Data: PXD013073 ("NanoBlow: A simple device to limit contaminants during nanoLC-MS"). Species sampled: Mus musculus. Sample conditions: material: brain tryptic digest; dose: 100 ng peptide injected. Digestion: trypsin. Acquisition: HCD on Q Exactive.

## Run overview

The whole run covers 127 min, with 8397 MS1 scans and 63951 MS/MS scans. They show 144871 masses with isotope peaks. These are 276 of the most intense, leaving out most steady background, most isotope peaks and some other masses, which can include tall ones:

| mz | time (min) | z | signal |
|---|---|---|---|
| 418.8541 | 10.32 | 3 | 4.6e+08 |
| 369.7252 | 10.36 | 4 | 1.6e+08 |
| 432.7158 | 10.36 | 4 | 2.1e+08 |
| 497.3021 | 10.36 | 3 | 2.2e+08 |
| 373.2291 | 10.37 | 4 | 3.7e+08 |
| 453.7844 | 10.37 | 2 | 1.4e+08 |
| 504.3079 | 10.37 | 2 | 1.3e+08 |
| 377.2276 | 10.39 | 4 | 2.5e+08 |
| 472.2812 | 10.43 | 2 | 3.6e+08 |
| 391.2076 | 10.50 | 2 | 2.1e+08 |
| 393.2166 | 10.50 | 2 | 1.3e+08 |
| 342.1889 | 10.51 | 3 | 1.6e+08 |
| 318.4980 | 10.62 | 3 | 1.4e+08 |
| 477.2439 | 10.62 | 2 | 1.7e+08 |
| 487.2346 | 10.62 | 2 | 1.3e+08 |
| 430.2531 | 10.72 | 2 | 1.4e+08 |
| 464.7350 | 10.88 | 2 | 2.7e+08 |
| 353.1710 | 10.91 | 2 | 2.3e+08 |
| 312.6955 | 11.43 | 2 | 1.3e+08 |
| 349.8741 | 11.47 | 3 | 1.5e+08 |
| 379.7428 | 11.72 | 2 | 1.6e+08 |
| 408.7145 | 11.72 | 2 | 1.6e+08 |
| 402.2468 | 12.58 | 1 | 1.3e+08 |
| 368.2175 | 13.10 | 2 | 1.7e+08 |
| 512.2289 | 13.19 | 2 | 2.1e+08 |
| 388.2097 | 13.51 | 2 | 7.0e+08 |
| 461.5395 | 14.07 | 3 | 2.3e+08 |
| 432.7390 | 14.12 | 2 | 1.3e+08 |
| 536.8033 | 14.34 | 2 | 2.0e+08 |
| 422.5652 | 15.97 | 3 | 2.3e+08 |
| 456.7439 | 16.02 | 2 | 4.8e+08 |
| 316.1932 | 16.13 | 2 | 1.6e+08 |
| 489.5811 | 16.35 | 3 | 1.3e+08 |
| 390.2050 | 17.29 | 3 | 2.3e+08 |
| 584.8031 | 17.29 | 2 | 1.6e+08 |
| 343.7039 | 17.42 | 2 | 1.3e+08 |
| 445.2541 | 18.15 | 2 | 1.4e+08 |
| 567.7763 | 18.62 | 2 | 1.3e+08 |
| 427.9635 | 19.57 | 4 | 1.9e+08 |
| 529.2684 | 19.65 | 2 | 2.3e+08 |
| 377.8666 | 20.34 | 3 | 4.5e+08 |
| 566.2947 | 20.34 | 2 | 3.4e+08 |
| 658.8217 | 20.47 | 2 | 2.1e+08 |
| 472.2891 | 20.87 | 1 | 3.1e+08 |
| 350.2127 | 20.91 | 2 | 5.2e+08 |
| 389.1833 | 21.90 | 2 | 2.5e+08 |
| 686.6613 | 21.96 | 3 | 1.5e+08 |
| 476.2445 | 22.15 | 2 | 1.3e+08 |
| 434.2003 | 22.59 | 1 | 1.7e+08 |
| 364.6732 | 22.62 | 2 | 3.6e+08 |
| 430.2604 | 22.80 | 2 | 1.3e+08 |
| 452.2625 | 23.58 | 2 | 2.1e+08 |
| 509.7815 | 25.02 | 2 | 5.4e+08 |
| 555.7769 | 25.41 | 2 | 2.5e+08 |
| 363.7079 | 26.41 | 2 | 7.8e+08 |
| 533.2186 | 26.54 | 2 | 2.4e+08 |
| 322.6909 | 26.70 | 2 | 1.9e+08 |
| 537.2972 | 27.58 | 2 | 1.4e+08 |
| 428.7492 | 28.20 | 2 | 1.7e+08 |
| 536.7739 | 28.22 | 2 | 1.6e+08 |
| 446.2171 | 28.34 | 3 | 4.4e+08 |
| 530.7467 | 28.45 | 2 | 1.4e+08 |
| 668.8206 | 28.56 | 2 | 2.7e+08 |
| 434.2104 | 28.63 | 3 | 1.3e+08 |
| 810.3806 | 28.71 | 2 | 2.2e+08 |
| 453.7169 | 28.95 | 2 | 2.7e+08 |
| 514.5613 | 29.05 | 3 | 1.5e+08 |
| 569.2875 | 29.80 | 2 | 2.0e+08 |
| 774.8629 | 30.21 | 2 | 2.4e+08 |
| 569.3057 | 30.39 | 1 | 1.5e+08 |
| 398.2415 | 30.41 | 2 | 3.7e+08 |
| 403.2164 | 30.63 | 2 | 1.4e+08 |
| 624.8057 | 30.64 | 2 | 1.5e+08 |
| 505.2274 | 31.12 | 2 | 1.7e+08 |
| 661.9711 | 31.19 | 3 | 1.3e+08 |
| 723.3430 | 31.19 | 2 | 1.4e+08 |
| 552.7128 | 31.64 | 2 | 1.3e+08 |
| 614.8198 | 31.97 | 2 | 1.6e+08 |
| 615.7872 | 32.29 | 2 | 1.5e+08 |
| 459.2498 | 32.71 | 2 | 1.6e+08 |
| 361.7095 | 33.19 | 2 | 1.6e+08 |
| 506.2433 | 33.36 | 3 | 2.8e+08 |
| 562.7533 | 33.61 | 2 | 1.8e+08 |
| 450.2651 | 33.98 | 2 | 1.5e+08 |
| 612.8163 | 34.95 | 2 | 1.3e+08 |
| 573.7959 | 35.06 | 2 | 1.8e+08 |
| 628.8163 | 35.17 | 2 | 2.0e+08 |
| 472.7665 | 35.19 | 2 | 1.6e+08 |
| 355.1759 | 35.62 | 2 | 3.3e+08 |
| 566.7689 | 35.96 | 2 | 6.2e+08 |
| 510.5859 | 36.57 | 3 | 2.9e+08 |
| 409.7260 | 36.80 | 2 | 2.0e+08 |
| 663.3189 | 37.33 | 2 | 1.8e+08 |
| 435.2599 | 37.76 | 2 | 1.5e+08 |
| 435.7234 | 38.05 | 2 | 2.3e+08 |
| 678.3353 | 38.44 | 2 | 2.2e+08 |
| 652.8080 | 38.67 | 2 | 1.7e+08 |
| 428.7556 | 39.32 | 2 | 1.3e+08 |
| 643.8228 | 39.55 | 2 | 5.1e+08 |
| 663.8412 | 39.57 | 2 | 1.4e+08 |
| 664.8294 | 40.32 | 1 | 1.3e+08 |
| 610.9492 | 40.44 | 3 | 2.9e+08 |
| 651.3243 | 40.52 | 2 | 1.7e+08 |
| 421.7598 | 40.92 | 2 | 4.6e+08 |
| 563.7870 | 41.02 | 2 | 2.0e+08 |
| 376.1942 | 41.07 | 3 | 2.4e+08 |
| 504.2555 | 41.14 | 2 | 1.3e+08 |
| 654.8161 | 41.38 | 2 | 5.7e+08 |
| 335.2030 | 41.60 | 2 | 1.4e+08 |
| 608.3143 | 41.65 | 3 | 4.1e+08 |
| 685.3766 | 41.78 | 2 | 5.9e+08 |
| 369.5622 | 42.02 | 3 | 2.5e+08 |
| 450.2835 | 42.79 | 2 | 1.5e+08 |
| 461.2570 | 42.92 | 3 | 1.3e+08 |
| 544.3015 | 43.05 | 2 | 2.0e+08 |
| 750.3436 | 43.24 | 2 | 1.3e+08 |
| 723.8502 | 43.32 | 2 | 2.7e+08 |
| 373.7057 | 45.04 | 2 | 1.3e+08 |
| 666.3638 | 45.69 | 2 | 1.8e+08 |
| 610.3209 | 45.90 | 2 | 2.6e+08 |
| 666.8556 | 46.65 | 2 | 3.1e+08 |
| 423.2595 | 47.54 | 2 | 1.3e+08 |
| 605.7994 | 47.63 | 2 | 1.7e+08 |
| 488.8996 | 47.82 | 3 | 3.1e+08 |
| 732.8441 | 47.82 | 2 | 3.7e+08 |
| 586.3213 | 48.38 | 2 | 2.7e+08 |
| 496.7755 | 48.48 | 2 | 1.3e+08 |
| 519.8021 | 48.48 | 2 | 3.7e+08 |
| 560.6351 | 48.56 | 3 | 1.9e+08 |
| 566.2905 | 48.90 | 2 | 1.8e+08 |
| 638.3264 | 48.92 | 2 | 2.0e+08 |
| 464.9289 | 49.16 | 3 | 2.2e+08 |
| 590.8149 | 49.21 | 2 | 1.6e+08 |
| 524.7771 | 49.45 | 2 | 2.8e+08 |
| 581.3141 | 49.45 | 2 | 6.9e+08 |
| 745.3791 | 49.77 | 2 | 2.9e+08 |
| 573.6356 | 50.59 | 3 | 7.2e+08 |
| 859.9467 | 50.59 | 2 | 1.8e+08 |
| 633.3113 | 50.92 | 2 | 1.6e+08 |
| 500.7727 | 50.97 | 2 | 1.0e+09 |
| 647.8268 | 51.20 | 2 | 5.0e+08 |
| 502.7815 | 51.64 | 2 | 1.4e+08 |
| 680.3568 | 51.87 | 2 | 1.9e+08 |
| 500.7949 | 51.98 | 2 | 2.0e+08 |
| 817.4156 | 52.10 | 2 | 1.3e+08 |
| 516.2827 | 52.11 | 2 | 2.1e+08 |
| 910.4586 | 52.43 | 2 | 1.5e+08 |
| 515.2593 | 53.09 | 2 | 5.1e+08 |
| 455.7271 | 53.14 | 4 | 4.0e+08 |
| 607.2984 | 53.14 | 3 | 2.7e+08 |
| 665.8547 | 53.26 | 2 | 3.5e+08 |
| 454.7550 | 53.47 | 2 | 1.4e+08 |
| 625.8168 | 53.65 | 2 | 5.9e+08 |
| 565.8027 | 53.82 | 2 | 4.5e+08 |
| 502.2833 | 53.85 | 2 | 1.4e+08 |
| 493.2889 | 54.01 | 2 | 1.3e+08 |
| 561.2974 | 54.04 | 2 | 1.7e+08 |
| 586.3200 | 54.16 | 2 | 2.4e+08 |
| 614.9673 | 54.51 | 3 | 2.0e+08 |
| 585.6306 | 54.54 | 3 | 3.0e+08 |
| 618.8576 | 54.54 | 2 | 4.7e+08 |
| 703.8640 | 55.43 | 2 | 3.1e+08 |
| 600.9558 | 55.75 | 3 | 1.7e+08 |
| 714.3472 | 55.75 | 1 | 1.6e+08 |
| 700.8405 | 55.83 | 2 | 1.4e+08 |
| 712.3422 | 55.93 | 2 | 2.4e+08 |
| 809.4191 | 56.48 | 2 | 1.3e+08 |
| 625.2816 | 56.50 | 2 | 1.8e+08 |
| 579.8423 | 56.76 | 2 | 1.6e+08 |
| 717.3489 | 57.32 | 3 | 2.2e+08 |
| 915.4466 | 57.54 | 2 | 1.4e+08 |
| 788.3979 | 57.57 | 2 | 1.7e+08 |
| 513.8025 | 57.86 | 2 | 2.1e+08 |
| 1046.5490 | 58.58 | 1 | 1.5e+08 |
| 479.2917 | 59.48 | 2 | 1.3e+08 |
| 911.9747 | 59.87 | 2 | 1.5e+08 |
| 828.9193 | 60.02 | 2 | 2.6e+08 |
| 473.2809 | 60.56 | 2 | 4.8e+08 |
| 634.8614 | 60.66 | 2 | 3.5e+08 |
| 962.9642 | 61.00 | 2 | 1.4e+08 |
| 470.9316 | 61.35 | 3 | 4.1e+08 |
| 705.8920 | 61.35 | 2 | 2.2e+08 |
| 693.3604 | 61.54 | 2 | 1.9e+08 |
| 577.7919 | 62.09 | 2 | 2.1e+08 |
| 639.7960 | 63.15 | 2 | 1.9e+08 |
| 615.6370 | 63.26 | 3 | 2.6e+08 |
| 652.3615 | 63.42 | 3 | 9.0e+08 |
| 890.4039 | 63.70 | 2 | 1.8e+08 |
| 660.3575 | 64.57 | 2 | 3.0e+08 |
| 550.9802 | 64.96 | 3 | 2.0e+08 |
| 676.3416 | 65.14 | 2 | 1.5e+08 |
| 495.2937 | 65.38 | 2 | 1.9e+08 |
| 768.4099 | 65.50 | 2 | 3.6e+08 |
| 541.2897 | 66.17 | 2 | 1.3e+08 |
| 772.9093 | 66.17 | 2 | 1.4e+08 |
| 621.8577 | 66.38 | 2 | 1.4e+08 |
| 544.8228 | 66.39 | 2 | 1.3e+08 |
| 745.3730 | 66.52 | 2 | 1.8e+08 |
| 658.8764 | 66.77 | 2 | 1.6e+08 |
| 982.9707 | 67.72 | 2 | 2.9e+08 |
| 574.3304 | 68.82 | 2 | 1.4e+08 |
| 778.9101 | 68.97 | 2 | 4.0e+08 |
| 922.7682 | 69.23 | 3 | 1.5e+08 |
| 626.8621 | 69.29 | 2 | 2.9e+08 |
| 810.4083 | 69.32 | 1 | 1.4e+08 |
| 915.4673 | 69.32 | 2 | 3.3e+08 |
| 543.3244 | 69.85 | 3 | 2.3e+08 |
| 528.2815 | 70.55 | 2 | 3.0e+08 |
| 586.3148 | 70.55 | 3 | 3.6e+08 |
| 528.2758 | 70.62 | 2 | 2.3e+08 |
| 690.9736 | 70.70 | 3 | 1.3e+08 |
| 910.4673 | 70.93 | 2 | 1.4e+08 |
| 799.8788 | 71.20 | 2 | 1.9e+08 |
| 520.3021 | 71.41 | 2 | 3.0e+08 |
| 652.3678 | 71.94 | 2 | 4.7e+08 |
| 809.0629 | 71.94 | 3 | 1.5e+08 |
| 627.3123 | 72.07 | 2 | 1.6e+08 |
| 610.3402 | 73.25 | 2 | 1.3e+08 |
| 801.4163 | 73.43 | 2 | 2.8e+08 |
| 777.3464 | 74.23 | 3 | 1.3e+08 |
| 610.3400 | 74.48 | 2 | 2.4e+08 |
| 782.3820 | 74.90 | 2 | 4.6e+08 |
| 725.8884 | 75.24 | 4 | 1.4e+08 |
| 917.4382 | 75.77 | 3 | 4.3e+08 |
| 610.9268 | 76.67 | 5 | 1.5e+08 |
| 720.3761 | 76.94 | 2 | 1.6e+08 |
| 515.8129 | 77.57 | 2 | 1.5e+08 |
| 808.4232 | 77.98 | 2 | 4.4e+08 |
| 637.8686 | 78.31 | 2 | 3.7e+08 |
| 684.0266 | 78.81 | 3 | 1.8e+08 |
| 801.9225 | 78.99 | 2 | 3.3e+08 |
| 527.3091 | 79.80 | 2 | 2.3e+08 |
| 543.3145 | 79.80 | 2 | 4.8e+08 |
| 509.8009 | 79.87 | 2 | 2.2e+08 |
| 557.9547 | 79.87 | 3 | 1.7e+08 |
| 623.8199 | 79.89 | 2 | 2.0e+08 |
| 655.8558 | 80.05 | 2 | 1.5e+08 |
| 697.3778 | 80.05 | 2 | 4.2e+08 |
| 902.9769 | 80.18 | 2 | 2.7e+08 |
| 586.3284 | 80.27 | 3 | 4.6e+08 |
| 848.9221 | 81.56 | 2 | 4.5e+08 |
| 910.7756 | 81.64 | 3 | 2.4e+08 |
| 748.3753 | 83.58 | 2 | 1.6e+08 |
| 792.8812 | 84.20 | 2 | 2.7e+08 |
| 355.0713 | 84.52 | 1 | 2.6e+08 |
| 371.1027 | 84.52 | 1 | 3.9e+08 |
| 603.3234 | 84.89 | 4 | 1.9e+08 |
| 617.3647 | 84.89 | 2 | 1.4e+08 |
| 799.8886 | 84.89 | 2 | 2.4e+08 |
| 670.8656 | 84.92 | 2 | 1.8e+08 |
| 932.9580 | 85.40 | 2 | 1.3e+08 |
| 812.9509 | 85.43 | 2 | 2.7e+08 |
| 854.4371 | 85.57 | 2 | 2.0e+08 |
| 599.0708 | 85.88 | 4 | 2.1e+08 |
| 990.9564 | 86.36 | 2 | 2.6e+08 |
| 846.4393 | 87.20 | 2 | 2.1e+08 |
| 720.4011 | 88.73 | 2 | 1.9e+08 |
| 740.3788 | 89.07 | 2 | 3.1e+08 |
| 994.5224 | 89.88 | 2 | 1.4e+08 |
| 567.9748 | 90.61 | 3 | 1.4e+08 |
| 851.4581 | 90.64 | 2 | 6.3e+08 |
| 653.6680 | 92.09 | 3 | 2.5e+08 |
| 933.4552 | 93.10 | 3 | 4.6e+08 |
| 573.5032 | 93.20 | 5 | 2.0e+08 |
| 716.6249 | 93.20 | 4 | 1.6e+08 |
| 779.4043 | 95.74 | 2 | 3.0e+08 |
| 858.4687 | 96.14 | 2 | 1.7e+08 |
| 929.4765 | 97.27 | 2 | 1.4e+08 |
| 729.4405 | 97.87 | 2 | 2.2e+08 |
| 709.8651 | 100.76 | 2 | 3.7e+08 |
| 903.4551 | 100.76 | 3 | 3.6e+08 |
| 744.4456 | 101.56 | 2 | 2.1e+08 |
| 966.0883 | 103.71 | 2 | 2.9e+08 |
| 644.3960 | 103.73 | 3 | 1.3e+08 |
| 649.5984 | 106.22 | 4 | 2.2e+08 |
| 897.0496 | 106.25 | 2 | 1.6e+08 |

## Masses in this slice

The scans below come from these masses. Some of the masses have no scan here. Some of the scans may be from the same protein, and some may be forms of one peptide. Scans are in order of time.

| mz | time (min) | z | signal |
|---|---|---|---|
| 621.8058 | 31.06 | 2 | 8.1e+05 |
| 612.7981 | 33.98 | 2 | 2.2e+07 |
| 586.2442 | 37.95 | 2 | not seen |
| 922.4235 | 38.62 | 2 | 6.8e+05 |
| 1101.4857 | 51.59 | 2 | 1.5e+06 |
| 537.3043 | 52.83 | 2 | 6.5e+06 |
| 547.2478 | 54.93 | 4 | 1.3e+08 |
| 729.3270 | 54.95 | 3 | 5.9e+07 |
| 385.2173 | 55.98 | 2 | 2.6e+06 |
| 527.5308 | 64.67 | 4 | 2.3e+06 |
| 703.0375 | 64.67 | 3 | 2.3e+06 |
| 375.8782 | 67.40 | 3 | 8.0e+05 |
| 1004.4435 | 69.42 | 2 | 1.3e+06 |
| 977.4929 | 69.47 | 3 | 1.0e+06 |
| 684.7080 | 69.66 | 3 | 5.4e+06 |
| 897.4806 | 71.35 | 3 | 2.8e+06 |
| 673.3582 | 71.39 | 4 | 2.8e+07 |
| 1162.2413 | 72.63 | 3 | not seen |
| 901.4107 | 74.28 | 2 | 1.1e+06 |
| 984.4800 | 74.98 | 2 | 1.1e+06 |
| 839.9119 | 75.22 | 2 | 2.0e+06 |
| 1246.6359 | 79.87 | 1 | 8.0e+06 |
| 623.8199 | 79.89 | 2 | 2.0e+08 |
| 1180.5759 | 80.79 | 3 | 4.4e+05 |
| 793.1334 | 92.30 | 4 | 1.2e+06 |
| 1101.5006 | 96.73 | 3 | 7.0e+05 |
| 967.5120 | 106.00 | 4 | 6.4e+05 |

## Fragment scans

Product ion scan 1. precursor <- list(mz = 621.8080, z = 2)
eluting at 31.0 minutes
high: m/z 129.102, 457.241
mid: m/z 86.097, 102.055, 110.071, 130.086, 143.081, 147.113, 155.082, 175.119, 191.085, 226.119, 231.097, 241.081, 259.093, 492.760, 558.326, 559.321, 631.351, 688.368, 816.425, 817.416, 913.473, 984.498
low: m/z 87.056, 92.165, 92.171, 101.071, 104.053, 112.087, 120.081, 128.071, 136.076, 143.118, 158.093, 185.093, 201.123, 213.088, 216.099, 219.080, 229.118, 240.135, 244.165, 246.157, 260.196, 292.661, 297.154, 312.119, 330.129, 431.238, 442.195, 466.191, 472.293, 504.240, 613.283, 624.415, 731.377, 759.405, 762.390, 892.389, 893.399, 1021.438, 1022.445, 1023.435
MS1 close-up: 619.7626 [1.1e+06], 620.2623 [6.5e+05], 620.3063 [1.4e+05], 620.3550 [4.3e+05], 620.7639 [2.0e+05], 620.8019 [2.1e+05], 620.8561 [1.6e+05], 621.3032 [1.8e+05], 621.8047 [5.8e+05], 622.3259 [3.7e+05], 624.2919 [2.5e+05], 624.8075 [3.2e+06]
Annotated peaks: y1 = 175.119, y4 = 472.293, y5 = 559.321, y6 = 688.368, y7 = 759.405, y8 = 816.425, y9 = 913.473, y9++ = 457.241, y10 = 984.498, y10++ = 492.760, b2 = 259.093, b3 = 330.129, y1-NH3 = 158.093, b2-H2O = 241.081, b3-H2O = 312.119, b5-H2O = 466.191, a1 = 102.055, a2 = 231.097, precursor-NH3++ = 613.283, int(PG) = 155.082, int(SP) = 185.093, int(SL) = 201.123, int(APG) = 226.119, int(APGA) = 297.154, int(PGAES) = 442.195, imm(L/I) = 86.097, imm(R-NH3) = 112.087
First choice: EEAPGAESPSLR
Assignment confidence: 0.99

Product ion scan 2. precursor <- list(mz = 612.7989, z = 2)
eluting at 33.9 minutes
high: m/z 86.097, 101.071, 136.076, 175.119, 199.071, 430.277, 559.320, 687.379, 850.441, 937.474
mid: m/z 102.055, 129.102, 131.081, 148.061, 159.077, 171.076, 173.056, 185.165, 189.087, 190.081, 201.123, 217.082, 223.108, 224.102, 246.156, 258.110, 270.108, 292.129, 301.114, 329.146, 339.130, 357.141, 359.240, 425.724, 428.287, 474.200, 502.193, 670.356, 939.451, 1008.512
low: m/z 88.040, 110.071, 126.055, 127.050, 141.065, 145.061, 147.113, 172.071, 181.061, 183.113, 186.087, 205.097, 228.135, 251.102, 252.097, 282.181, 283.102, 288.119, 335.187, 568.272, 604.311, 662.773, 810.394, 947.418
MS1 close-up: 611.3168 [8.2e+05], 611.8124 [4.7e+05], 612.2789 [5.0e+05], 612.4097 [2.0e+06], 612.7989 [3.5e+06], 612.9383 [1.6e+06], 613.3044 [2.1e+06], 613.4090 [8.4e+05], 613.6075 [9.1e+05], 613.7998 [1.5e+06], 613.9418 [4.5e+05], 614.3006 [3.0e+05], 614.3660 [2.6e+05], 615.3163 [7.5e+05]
Annotated peaks: y1 = 175.119, y2 = 246.156, y3 = 359.240, y4 = 430.277, y5 = 559.320, y6 = 687.379, y7 = 850.441, y7++ = 425.724, y8 = 937.474, y9 = 1008.512, b2 = 217.082, b3 = 288.119, y6-NH3 = 670.356, y6-H2O++ = 335.187, b2-H2O = 199.071, b3-H2O = 270.108, b4-H2O = 357.141, a1 = 102.055, a2 = 189.087, int(SA-CO) = 131.081, int(SA-H2O) = 141.065, int(SA) = 159.077, int(SY-CO) = 223.108, int(SY) = 251.102, int(QE) = 258.110, int(YQ) = 292.129, int(QEA) = 329.146, imm(L/I) = 86.097, imm(Q) = 101.071, imm(Y) = 136.076
First choice: ESASYQEALAR
Assignment confidence: 0.99

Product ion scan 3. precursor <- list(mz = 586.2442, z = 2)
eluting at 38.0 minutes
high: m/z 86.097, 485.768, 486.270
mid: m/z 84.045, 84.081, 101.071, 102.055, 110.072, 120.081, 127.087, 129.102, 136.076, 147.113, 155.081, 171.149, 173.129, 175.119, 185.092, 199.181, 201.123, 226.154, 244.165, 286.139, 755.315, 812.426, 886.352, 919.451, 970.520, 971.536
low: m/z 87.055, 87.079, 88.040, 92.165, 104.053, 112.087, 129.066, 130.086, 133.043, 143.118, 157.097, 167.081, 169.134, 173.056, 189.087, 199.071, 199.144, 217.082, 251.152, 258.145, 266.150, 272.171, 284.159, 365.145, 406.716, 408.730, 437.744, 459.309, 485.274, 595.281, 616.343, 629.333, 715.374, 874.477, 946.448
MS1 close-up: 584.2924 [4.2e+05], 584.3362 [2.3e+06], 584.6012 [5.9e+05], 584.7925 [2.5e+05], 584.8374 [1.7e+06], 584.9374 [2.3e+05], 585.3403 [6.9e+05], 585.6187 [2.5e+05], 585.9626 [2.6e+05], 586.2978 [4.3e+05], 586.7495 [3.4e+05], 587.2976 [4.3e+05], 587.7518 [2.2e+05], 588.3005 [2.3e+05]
Annotated peaks: y1 = 175.119, y4 = 595.281, y5 = 755.315, y6 = 886.352, b2 = 173.056, b3 = 286.139, a1 = 88.040, a3 = 258.145, imm(E-H2O) = 84.045, imm(L/I) = 86.097, imm(Q) = 101.071, imm(E) = 102.055, imm(M) = 104.053, imm(R-NH3) = 112.087, imm(C(cam)) = 133.043, imm(Y) = 136.076
First choice: DGLMC[Carbamidomethyl]EQYR
Assignment confidence: 0.99

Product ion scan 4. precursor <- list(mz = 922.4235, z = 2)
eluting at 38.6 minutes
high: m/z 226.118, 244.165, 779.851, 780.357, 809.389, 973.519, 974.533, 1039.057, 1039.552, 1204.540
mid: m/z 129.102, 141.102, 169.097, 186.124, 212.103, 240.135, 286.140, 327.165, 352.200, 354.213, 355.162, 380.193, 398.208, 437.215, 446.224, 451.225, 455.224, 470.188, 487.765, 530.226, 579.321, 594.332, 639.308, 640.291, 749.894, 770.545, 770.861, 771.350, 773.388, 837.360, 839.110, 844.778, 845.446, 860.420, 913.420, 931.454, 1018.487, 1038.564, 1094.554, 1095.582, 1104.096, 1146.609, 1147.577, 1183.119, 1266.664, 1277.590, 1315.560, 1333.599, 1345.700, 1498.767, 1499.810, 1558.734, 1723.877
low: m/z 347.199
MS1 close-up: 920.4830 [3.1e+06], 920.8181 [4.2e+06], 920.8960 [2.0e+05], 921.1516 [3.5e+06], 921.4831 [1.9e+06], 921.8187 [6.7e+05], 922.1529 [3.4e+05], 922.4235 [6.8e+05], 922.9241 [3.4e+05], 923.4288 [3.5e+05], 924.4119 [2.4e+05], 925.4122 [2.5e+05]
Annotated peaks: y2 = 244.165, y4 = 446.224, y7 = 773.388, y8 = 860.420, y9 = 931.454, y10 = 1018.487, y12 = 1204.540, y13 = 1333.599, y15 = 1558.734, y15++ = 779.851, y16++ = 837.360, b3 = 286.140, b6 = 640.291, y1-H2O = 129.102, y13-H2O = 1315.560, y15-H2O++ = 770.861, y15-NH3++ = 771.350, precursor-H2O++ = 913.420, int(PQE) = 355.162, int(DPQE) = 470.188, int(PMVSD) = 530.226, y15++ iso1 = 780.357
First choice: VADPQEGESASPMVSDPK
Assignment confidence: 0.99

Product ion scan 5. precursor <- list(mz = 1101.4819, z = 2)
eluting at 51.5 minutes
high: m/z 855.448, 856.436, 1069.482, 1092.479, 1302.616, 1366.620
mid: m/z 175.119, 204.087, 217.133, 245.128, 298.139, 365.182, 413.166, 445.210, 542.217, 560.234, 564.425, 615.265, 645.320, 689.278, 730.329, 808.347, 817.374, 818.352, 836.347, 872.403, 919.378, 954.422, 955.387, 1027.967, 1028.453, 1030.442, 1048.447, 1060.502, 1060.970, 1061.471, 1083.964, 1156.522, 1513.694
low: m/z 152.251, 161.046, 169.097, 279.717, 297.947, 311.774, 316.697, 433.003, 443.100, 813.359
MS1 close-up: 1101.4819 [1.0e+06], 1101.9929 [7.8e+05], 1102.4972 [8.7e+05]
Annotated peaks: y3 = 365.182, y6 = 730.329, y8 = 954.422, y12 = 1366.620, y13 = 1513.694, y18++ = 1027.967, b2 = 245.128, b4 = 445.210, b5 = 560.234, b6 = 689.278, b7 = 836.347, b16++ = 919.378, y12-CH4SO = 1302.616, y14-NH3++ = 813.359, b5-H2O = 542.217, b7-H2O = 818.352, a2 = 217.133, a7 = 808.347, precursor-CH4SO++ = 1069.482, precursor-H2O++ = 1092.479, int(PAE) = 298.139, int(PAED) = 413.166
First choice: FPAEDEFPDLSSHNNHM[Oxidation]AK
Assignment confidence: 0.99

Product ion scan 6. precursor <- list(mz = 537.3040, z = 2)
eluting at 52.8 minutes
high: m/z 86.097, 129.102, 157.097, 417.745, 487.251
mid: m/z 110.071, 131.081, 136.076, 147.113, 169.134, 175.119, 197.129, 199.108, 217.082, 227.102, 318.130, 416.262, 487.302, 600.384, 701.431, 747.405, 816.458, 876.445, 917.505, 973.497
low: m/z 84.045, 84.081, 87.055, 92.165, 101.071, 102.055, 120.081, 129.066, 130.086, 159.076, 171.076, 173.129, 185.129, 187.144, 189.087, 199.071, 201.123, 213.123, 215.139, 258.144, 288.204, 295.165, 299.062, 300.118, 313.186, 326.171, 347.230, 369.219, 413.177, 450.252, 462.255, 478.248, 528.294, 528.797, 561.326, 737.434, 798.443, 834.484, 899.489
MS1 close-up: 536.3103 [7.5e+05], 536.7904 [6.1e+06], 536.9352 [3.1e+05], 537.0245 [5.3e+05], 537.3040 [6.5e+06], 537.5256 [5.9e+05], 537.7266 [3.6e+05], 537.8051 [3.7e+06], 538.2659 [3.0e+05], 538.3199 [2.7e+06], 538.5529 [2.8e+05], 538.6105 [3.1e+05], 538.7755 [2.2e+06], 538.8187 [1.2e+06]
Annotated peaks: y1 = 175.119, y2 = 288.204, y3 = 416.262, y4 = 487.302, y5 = 600.384, y6 = 701.431, y7 = 816.458, y8 = 917.505, b2 = 157.097, b3 = 258.144, b9 = 899.489, y7-H2O = 798.443, y8-H2O++ = 450.252, a2 = 129.102, precursor-H2O++ = 528.294, int(VT-CO) = 173.129, int(LA) = 185.129, int(TL-CO) = 187.144, int(TD-CO) = 189.087, int(TD-H2O) = 199.071, int(VT) = 201.123, int(TL) = 215.139, int(TD) = 217.082, int(TDT-H2O) = 300.118, int(LAQ) = 313.186, int(TDT) = 318.130, imm(Q-NH3) = 84.045, imm(L/I) = 86.097, imm(Q) = 101.071
First choice: GVTDTLAQIR
Assignment confidence: 0.99
Probably mixed in: VPEWVDTVK (2+, m/z 536.79): y1 = 147.113, b2 = 197.129, b3 = 326.171, y3 = 347.230, y4 = 462.255, y5 = 561.326, y6 = 747.405, y7 = 876.445, y8 = 973.497

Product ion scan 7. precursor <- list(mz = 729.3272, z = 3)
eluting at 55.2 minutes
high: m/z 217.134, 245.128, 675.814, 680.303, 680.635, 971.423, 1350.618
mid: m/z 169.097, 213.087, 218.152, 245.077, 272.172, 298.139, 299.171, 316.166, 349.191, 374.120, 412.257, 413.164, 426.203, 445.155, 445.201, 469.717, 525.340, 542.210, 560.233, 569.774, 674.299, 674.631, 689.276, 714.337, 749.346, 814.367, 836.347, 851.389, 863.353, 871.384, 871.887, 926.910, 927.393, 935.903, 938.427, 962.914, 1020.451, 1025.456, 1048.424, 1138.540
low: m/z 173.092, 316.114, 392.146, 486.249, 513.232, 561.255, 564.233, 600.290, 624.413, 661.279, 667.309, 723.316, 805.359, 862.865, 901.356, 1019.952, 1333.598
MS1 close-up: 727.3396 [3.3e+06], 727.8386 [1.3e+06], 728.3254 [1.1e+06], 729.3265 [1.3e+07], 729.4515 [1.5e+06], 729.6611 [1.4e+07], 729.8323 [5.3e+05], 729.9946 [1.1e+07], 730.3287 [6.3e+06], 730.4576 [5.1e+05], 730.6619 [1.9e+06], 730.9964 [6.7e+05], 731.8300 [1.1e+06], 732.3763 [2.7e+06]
Relative to scan 5, the neutral mass is about 15.99 Da lighter. Recurring here: scan 5's b2, b5, b6 and b7. Shifted by that mass, divided by the ion's charge: that scan's y3 to 349.191, y6 to 714.337, y8 to 938.427, y12 to 1350.618, y18++ to 1019.952.
Annotated peaks: y2 = 218.152, y3 = 349.191, y4 = 486.249, y5 = 600.290, y6 = 714.337, y7 = 851.389, y7++ = 426.203, y8 = 938.427, y8++ = 469.717, y9 = 1025.456, y9++ = 513.232, y10 = 1138.540, y10++ = 569.774, y12 = 1350.618, y12++ = 675.814, y13++ = 749.346, y15++ = 871.384, y16++ = 935.903, y17++ = 971.423, y18++ = 1019.952, y18+++ = 680.303, b2 = 245.128, b3 = 316.166, b5 = 560.233, b6 = 689.276, b7 = 836.347, b9 = 1048.424, y10-NH3++ = 561.255, y12-NH3 = 1333.598, y14-NH3++ = 805.359, y15-NH3++ = 862.865, y16-H2O++ = 926.910, y16-NH3++ = 927.393, y17-NH3++ = 962.914, a2 = 217.134, a6 = 661.279, precursor-H2O+++ = 723.316, int(PA) = 169.097, int(PD) = 213.087, int(ED) = 245.077, int(PAE) = 298.139, int(AED) = 316.114, int(EDE) = 374.120, int(DEF) = 392.146, int(PAED) = 413.164, int(AEDE) = 445.155, int(PAEDE) = 542.210, y18+++ iso1 = 680.635, y15++ iso1 = 871.887, y18++ iso1 = 1020.451
First choice: FPAEDEFPDLSSHNNHMAK
Assignment confidence: 0.99

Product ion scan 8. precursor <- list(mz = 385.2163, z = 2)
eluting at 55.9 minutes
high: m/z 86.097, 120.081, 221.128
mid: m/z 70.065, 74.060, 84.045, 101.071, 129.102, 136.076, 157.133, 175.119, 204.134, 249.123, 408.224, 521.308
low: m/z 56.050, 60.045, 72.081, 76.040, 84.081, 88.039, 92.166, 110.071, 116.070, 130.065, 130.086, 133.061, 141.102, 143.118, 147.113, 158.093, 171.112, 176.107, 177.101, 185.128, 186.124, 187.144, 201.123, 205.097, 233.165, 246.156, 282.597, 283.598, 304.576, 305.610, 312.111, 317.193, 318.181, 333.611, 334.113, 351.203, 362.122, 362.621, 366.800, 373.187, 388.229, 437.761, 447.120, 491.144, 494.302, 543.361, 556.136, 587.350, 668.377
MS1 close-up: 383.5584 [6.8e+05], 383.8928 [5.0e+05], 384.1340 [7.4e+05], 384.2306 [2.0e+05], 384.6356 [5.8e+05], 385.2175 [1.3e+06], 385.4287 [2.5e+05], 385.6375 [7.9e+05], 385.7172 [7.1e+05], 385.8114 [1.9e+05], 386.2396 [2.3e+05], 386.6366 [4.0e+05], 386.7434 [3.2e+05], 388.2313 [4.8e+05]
Annotated peaks: y1 = 147.113, y2 = 204.134, y3 = 351.203, y4 = 408.224, y5 = 521.308, y6 = 668.377, b2 = 249.123, y1-H2O = 129.102, y1-NH3 = 130.086, y2-H2O = 186.124, a1 = 74.060, a2 = 221.128, int(LG-CO) = 143.118, int(LG) = 171.112, int(GF-CO) = 177.101, int(GF) = 205.097, int(FLG) = 318.181, imm(K-NH3) = 84.081, imm(L/I) = 86.097, imm(F) = 120.081
First choice: TFLGFGK
Assignment confidence: 0.99

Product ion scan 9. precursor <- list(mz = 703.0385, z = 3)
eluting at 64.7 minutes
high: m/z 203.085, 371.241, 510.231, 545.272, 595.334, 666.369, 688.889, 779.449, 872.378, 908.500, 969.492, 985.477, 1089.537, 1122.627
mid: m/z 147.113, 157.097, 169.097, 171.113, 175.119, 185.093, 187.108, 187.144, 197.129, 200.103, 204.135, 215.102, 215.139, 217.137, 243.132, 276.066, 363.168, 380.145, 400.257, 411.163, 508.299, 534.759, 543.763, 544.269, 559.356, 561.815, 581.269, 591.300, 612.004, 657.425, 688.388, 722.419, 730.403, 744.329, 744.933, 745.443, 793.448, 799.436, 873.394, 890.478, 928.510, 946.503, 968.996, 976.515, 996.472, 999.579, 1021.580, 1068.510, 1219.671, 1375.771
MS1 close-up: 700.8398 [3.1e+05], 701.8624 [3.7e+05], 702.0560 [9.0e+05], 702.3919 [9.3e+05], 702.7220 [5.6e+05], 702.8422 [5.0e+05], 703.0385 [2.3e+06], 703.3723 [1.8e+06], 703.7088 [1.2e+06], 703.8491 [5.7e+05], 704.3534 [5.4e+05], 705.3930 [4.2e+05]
Annotated peaks: y1 = 175.119, y3 = 371.241, y4 = 508.299, y5 = 595.334, y6 = 666.369, y7 = 779.449, y8 = 908.500, y9 = 1021.580, y10 = 1122.627, y10++ = 561.815, y15++ = 799.436, y17+++ = 612.004, b4 = 411.163, b5 = 510.231, b6 = 581.269, b7 = 744.329, b9 = 872.378, b10 = 985.477, b11++ = 543.763, y8-H2O = 890.478, b11-H2O = 1068.510, b11-H2O++ = 534.759, b12-H2O++ = 591.300, int(VA) = 171.113, int(IT-CO) = 187.144, int(PV) = 197.129, int(IT) = 215.139, int(LE) = 243.132, int(AYGA) = 363.168
First choice: GSEHVAYGAITLELASHPVR
Assignment confidence: 0.99

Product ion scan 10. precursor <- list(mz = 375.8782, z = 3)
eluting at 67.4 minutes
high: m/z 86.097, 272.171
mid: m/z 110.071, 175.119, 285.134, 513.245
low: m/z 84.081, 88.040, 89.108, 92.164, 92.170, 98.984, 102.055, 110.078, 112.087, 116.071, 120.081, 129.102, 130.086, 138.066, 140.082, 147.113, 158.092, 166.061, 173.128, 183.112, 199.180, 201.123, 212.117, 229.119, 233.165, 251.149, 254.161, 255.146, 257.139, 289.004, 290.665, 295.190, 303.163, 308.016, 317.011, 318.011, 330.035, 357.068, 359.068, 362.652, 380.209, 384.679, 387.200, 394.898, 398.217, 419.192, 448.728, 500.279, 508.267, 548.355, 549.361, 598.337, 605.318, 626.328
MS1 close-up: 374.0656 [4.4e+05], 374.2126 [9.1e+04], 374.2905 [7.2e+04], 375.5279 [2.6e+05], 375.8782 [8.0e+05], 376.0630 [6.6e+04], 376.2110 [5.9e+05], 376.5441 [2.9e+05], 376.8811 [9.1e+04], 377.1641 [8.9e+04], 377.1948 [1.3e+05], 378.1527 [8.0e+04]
Annotated peaks: y1 = 175.119, y2 = 272.171, y3 = 387.200, y4 = 500.279, b2 = 285.134, b3 = 398.217, b4 = 513.245, b5 = 626.328, y1-NH3 = 158.092, y2-H2O = 254.161, y2-NH3 = 255.146, b3-H2O = 380.209, a2 = 257.139, a5 = 598.337, int(LD-CO) = 201.123, int(LD) = 229.119, imm(L/I) = 86.097, imm(D) = 88.040, imm(H) = 110.071, imm(R-NH3) = 112.087, imm(F) = 120.081
First choice: HFLDIIDPR
Assignment confidence: 0.90

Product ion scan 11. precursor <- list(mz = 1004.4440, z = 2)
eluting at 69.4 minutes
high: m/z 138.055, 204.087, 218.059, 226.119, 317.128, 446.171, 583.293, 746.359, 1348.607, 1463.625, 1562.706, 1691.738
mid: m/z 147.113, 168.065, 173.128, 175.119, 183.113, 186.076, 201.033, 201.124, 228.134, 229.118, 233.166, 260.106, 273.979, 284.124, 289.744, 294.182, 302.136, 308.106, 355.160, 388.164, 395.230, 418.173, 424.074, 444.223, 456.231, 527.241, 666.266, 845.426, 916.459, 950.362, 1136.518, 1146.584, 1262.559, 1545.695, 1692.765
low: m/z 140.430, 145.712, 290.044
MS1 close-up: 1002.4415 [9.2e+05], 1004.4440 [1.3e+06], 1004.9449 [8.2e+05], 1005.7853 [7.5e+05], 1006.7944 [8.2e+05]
Annotated peaks: y1 = 147.113, y2 = 294.182, y3 = 395.230, y5 = 583.293, y6 = 746.359, y7 = 845.426, y8 = 916.459, y12 = 1348.607, y13 = 1463.625, y14 = 1562.706, y15 = 1691.738, b2 = 218.059, b3 = 317.128, b4 = 446.171, y14-NH3 = 1545.695, a4 = 418.173, int(VE-CO) = 201.124, int(VE) = 229.118, int(C[Carbamidomethyl]V) = 260.106, int(VDS-H2O) = 284.124, int(VDS) = 302.136
First choice: GC[Carbamidomethyl]VEVDSDTEAVYGMTFK
Assignment confidence: 0.99

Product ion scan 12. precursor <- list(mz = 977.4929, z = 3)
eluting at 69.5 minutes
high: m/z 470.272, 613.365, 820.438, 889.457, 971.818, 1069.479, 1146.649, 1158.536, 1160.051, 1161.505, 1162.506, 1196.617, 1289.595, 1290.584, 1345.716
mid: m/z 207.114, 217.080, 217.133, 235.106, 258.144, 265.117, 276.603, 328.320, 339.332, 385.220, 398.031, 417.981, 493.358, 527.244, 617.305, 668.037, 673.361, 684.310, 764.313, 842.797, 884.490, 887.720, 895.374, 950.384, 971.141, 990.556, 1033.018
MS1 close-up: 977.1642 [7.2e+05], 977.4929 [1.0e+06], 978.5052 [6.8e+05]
Annotated peaks: y5 = 613.365, y8 = 990.556, y14++ = 820.438, y15++ = 884.490, b2 = 265.117, b10 = 1161.505, b11 = 1289.595, b20++ = 1158.536, y2-NH3 = 258.144, y3-H2O = 385.220, precursor-NH3+++ = 971.141, b10 iso1 = 1162.506
First choice: YTLC[Carbamidomethyl]SDNHGIKPPTPEQYLTPLQQK isolated at M+2
Assignment confidence: 0.35
Also possible: YTLC[Carbamidomethyl]SDNHGIKPPTPEQ[Deamidated]YLTPLQQK isolated at M+1, probability 0.20; anything else, probability 0.45
The 1 Da shift has two readings: isotope or deamidation.

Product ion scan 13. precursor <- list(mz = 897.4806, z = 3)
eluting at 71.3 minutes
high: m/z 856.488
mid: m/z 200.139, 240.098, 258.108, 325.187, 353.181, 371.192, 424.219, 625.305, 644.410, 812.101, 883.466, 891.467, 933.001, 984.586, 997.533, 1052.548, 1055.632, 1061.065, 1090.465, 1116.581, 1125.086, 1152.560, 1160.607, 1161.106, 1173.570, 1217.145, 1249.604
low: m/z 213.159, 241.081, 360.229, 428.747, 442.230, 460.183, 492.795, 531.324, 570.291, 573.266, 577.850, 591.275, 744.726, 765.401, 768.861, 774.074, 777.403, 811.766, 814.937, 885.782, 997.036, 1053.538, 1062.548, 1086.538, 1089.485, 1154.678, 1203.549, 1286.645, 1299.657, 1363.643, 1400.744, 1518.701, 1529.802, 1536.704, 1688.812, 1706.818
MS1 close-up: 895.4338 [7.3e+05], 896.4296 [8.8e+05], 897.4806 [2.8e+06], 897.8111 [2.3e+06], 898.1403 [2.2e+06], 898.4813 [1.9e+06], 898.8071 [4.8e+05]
Annotated peaks: y5 = 531.324, y6 = 644.410, y8 = 856.488, y8++ = 428.747, y9 = 984.586, y9++ = 492.795, y10 = 1055.632, y11 = 1154.678, y11++ = 577.850, y13 = 1400.744, y14 = 1529.802, y14++ = 765.401, y15++ = 814.937, y16++ = 883.466, y17++ = 933.001, y18++ = 997.036, y19++ = 1061.065, y20++ = 1125.086, y21++ = 1160.607, y21+++ = 774.074, y22++ = 1217.145, y22+++ = 811.766, b2 = 258.108, b3 = 371.192, b4 = 442.230, b5 = 570.291, b9 = 1062.548, b13 = 1536.704, b13++ = 768.861, b15 = 1706.818, y19-NH3++ = 1052.548, y20-NH3++ = 1116.581, b2-H2O = 240.098, b2-NH3 = 241.081, b3-H2O = 353.181, b4-H2O = 424.219, b13-H2O = 1518.701, b15-H2O = 1688.812, precursor-H2O+++ = 891.467, int(AK) = 200.139, y22+++ iso1 = 812.101, y18++ iso1 = 997.533, y21++ iso1 = 1161.106
First choice: EQLAQQQVHVEMDVAKPDLTAALR
Assignment confidence: 0.99

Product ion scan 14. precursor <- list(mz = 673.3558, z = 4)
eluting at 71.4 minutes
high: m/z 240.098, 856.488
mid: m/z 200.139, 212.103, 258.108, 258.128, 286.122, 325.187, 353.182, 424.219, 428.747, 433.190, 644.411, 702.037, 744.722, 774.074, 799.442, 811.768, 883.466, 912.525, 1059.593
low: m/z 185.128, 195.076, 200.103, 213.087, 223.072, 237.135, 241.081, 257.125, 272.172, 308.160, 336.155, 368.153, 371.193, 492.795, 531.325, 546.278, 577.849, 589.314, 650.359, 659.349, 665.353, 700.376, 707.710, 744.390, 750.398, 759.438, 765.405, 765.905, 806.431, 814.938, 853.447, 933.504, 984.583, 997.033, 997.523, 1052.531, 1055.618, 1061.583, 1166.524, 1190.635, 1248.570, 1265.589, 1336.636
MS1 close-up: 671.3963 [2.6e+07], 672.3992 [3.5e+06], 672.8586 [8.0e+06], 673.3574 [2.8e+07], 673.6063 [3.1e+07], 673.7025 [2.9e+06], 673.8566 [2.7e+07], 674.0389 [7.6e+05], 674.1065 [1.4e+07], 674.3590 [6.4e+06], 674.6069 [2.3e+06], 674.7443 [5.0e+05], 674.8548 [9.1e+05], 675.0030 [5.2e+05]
The same neutral mass as scan 13, at another charge and at about the same time. Shared peaks include that scan's y10, y11++, y14++, y15++, y16++, y18++, y21+++ and y22+++.
Annotated peaks: y5 = 531.325, y6 = 644.411, y7 = 759.438, y8 = 856.488, y8++ = 428.747, y9 = 984.583, y9++ = 492.795, y10 = 1055.618, y11++ = 577.849, y14++ = 765.405, y15++ = 814.938, y16++ = 883.466, y16+++ = 589.314, y18++ = 997.033, y19+++ = 707.710, y20+++ = 750.398, y21+++ = 774.074, y22+++ = 811.768, b2 = 258.108, b3 = 371.193, y15-NH3++ = 806.431, b2-H2O = 240.098, b2-NH3 = 241.081, b3-H2O = 353.182, b4-H2O = 424.219, int(LA) = 185.128, int(AQ) = 200.103, int(AK) = 200.139, int(PD) = 213.087, int(VH) = 237.135, int(QQ) = 257.125, y14++ iso1 = 765.905
First choice: EQLAQQQVHVEMDVAKPDLTAALR
Assignment confidence: 0.99

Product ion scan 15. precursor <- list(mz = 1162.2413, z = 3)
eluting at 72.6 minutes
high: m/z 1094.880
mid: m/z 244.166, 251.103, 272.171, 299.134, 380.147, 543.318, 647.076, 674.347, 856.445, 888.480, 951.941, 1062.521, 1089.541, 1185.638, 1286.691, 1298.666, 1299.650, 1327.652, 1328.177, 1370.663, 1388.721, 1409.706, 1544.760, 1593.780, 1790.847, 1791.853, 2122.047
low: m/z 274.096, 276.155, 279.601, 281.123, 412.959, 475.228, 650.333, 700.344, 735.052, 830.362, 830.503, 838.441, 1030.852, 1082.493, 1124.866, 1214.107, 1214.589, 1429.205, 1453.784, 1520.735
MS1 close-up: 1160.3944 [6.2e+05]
Annotated peaks: y2 = 244.166, y5 = 543.318, y8 = 856.445, y28++ = 1328.177, y29++ = 1409.706, y33++ = 1593.780, b3 = 299.134, b8 = 830.362, y8-H2O = 838.441, b3-H2O = 281.123, b5-H2O = 475.228
First choice: NSPPPSSYPSVEN[Deamidated]TGGAVAGPHPGGSLLPTDEGLPK
Assignment confidence: 0.40
Also possible: anything else, probability 0.60

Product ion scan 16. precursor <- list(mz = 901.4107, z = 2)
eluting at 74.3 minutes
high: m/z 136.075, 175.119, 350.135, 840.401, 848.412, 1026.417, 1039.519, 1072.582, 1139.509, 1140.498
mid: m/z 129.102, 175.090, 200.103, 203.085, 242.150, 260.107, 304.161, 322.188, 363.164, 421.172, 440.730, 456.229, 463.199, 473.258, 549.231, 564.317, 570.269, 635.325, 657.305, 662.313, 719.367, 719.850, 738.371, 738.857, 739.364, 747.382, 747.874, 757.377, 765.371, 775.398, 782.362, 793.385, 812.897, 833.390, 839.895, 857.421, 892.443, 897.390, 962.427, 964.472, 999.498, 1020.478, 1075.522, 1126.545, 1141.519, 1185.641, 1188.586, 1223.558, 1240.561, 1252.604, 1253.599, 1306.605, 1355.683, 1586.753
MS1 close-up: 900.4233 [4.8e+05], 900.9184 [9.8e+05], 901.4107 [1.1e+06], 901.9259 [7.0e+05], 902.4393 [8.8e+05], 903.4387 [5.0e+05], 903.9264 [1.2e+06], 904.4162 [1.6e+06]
Annotated peaks: none
First choice: no peptide assigned

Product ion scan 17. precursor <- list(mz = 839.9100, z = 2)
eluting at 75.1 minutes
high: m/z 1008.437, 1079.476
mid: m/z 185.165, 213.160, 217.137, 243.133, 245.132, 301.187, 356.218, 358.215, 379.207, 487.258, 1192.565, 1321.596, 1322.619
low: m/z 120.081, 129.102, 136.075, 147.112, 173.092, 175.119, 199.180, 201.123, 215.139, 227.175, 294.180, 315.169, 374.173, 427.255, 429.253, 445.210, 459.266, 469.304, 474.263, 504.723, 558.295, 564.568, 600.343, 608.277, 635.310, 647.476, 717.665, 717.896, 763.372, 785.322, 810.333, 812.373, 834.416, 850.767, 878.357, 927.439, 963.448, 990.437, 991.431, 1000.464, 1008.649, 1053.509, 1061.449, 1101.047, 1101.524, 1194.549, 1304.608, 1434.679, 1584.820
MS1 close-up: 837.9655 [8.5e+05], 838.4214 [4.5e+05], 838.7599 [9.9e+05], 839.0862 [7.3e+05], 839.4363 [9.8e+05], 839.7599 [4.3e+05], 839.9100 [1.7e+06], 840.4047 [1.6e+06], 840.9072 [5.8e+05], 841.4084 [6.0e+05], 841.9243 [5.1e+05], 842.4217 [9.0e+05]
Annotated peaks: y1 = 175.119, y3 = 379.207, y5 = 608.277, y7 = 810.333, y9 = 1008.437, y9++ = 504.723, y10 = 1079.476, y11 = 1192.565, y12 = 1321.596, y13 = 1434.679, b2 = 245.132, b3 = 358.215, b4 = 487.258, b5 = 600.343, y9-H2O = 990.437, a2 = 217.137, a4 = 459.266, int(IL-CO) = 199.180, int(LE-CO) = 215.139, int(IL) = 227.175, int(LE) = 243.133, int(ILE) = 356.218, int(LEIA) = 427.255, int(ILEI) = 469.304, imm(F) = 120.081
First choice: MILEIAPTSDNDFGR
Assignment confidence: 0.99

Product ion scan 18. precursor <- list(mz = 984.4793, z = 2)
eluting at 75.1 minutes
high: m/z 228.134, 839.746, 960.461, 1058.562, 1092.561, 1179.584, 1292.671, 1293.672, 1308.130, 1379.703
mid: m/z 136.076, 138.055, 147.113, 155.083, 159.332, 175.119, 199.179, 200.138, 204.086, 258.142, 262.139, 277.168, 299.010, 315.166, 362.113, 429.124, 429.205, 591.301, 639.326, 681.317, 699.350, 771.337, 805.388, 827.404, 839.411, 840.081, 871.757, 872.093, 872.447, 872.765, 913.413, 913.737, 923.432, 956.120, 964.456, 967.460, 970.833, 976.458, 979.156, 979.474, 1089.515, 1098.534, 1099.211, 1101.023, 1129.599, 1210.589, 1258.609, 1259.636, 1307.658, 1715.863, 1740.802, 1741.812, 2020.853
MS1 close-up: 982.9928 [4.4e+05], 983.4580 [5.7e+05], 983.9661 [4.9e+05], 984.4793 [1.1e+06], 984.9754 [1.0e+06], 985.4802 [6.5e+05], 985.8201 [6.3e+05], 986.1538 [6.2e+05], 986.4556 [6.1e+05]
Annotated peaks: y1 = 147.113, y2 = 262.139, y5 = 591.301, y9 = 1092.561, y10 = 1179.584, y11 = 1292.671, y12 = 1379.703, y15 = 1740.802, b2 = 228.134, b3 = 315.166, b4 = 429.205, b7-H2O = 771.337, a2 = 200.138, int(SNC[Carbamidomethyl]) = 362.113, imm(Y) = 136.076, y11 iso1 = 1293.672, y15 iso1 = 1741.812
First choice: VQSNC[Carbamidomethyl]SLSPIQYLTDDK
Assignment confidence: 0.99

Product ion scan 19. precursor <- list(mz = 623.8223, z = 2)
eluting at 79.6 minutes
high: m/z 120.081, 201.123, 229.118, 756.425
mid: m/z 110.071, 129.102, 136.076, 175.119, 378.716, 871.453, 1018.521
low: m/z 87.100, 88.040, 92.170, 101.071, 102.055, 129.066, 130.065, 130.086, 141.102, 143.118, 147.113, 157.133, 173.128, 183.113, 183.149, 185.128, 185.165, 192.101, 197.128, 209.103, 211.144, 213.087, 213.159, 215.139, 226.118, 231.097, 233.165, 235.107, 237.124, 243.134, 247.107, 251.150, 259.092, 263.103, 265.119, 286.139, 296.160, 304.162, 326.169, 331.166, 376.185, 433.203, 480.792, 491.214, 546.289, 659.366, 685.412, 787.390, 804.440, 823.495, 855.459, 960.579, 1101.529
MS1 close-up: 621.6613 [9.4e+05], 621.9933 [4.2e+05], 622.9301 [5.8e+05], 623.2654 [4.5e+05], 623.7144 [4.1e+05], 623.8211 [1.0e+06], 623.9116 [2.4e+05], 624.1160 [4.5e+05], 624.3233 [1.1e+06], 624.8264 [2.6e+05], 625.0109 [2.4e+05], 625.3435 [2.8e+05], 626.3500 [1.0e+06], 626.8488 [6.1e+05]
Annotated peaks: y1 = 175.119, y2 = 304.162, y3 = 433.203, y4 = 546.289, y5 = 659.366, y6 = 756.425, y6++ = 378.716, y7 = 871.453, y8 = 1018.521, b2 = 229.118, b3 = 376.185, b4 = 491.214, a1 = 88.040, a2 = 201.123, int(PI-CO) = 183.149, int(PI) = 211.144, int(DP) = 213.087, int(IE-CO) = 215.139, int(EE-CO) = 231.097, int(FD-CO) = 235.107, int(IE) = 243.134, int(EE) = 259.092, int(FD) = 263.103, int(DPI) = 326.169, imm(E) = 102.055, imm(F) = 120.081
First choice: DLFDPIIEER
Assignment confidence: 0.99

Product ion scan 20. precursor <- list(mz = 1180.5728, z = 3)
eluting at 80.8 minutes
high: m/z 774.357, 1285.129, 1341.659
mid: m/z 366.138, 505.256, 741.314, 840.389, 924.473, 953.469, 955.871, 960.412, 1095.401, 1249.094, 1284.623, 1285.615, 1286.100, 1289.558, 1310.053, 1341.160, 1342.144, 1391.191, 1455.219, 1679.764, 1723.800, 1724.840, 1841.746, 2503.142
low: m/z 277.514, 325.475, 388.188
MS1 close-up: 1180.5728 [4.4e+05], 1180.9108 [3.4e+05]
Annotated peaks: none
First choice: no confident match

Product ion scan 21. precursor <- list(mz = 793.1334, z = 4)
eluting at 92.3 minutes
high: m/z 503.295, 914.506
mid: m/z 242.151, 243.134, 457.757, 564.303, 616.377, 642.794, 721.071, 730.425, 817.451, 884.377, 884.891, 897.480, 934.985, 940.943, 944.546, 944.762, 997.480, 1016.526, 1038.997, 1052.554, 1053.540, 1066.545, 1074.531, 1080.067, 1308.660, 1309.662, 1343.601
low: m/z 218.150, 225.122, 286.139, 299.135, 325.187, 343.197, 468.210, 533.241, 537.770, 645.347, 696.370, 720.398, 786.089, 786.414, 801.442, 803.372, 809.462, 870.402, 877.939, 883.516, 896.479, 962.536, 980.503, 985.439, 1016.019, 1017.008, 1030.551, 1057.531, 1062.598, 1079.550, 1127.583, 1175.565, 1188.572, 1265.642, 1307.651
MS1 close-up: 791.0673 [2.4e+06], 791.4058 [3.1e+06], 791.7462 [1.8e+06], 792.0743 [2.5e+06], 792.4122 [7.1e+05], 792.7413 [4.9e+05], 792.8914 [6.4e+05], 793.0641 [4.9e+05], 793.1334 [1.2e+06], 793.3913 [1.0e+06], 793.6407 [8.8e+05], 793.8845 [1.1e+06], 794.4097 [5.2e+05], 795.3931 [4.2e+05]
Annotated peaks: y5 = 503.295, y6 = 616.377, y7 = 730.425, y8 = 817.451, y9 = 914.506, y9++ = 457.757, y10 = 1074.531, y10++ = 537.770, y11 = 1175.565, b15++ = 940.943, b16++ = 997.480, y9-NH3 = 897.480, b17-H2O++ = 1038.997, int(PSN) = 299.135
First choice: SKNYEFMWNPHLGYILTC[Carbamidomethyl]PSNLGTGLR isolated at M+1
Assignment confidence: 0.30
Also possible: SKNYEFMWN[Deamidated]PHLGYILTC[Carbamidomethyl]PSNLGTGLR, probability 0.30; SKN[Deamidated]YEFMWNPHLGYILTC[Carbamidomethyl]PSNLGTGLR, probability 0.25; anything else, probability 0.15

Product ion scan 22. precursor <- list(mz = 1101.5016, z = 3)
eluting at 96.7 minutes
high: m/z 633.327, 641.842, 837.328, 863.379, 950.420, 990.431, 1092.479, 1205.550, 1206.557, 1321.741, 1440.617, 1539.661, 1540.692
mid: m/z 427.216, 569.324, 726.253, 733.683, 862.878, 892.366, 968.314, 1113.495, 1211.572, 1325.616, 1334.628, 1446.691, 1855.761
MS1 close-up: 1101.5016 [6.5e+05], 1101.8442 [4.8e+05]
Annotated peaks: y5 = 633.327, y9 = 1092.479, y10 = 1205.550, y12 = 1446.691, b9 = 990.431, b13 = 1440.617, b14 = 1539.661, b16++ = 862.878, b17 = 1855.761, y5-CH4SO = 569.324, b16++ iso1 = 863.379, y10 iso1 = 1206.557
First choice: HGFETGDFVSFSEVQGMIQLNGC[Carbamidomethyl]QPM[Oxidation]EIK isolated at M+1
Assignment confidence: 0.75
Also possible: HGFETGDFVSFSEVQ[Deamidated]GMIQLNGC[Carbamidomethyl]QPM[Oxidation]EIK, probability 0.05; HGFETGDFVSFSEVQGMIQ[Deamidated]LNGC[Carbamidomethyl]QPM[Oxidation]EIK, probability 0.05

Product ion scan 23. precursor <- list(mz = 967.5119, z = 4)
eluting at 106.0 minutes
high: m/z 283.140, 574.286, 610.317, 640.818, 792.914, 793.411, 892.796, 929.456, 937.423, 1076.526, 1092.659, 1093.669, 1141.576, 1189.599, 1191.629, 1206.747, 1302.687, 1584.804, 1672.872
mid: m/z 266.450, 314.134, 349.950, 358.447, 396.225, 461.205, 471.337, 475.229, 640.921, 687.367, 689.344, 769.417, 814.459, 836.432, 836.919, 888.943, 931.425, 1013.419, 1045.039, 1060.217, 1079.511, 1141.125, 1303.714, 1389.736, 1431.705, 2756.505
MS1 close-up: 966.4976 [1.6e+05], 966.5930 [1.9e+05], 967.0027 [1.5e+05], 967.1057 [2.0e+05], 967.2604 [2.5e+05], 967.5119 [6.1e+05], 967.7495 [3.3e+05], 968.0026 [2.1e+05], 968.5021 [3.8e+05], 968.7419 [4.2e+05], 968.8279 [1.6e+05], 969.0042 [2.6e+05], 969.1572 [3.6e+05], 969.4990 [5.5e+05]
Annotated peaks: y7 = 769.417, y8 = 929.456, y9 = 1076.526, y10 = 1189.599, y11 = 1302.687, y14 = 1584.804, y14++ = 792.914, y29+++ = 1060.217, b3 = 314.134, b4 = 461.205, b5 = 574.286, b6 = 687.367, b15++ = 836.432, int(QPG) = 283.140, int(PGQL) = 396.225, int(PPSLSQ) = 610.317, y14++ iso1 = 793.411
First choice: TPDFLLSQSVDQLARPPSLSQPGQLIFC[Carbamidomethyl]GSIDHLK isolated at M+2
Assignment confidence: 0.75
Also possible: TPDFLLSQSVDQLARPPSLSQ[Deamidated]PGQLIFC[Carbamidomethyl]GSIDHLK isolated at M+1, probability 0.05; TPDFLLSQSVDQ[Deamidated]LARPPSLSQPGQLIFC[Carbamidomethyl]GSIDHLK isolated at M+1, probability 0.05; anything else, probability 0.15
The 1 Da shift has two readings: isotope or deamidation.

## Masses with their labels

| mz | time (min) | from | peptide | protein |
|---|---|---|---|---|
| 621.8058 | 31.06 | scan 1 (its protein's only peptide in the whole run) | EEAPGAESPSLR | Tmub1 (rests on one peptide) |
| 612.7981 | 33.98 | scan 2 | ESASYQEALAR | Gfap |
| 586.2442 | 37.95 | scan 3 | DGLMC[Carbamidomethyl]EQYR | Exoc3 |
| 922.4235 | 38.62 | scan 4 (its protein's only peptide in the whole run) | VADPQEGESASPMVSDPK | Ttc1 (rests on one peptide) |
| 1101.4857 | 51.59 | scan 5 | FPAEDEFPDLSSHNNHM[Oxidation]AK | Ckb |
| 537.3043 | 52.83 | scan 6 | GVTDTLAQIR | Srcin1 |
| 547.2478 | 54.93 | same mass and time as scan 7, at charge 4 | FPAEDEFPDLSSHNNHMAK | Ckb |
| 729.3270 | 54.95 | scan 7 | FPAEDEFPDLSSHNNHMAK | Ckb |
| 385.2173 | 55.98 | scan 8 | TFLGFGK | Usp5 |
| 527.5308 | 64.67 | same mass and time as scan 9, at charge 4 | GSEHVAYGAITLELASHPVR | Grm3 |
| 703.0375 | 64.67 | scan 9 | GSEHVAYGAITLELASHPVR | Grm3 |
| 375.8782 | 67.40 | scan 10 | HFLDIIDPR | Sfxn5 |
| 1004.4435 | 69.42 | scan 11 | GC[Carbamidomethyl]VEVDSDTEAVYGMTFK | Scn1b |
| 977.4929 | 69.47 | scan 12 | YTLC[Carbamidomethyl]SDNHGIKPPTPEQYLTPLQQK isolated at M+2 (only a guess) | Snph, if the peptide is right |
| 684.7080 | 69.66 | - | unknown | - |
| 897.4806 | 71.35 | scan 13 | EQLAQQQVHVEMDVAKPDLTAALR | Gfap |
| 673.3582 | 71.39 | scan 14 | EQLAQQQVHVEMDVAKPDLTAALR | Gfap |
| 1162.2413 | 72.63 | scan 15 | NSPPPSSYPSVEN[Deamidated]TGGAVAGPHPGGSLLPTDEGLPK (only a guess) | Ndufv3, if the peptide is right |
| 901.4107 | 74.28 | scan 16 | unknown | - |
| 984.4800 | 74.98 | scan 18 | VQSNC[Carbamidomethyl]SLSPIQYLTDDK | Vwa5a |
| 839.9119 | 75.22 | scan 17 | MILEIAPTSDNDFGR | Ncam2 |
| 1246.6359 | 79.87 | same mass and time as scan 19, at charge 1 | DLFDPIIEER | Ckb |
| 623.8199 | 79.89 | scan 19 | DLFDPIIEER | Ckb |
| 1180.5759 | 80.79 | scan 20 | unknown | - |
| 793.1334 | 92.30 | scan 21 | SKNYEFMWNPHLGYILTC[Carbamidomethyl]PSNLGTGLR isolated at M+1 (modification uncertain) | Ckb |
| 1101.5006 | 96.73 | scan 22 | HGFETGDFVSFSEVQGMIQLNGC[Carbamidomethyl]QPM[Oxidation]EIK isolated at M+1 (modification uncertain) | Uba1 |
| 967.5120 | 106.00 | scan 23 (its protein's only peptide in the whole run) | TPDFLLSQSVDQLARPPSLSQPGQLIFC[Carbamidomethyl]GSIDHLK isolated at M+2 (uncertain) | Fam171a2 (rests on one peptide) |

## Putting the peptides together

- Scans 2, 13 and 14: 2 peptides of Glial fibrillary acidic protein (Gfap, P03995). These scans cover residues 210-233 and 317-327 of its 430 residues.
- Scans 5, 7, 19 and 21: 3 peptides of Creatine kinase B-type (Ckb, Q04447). These scans cover residues 14-32, 87-96 and 266-292 of its 381 residues.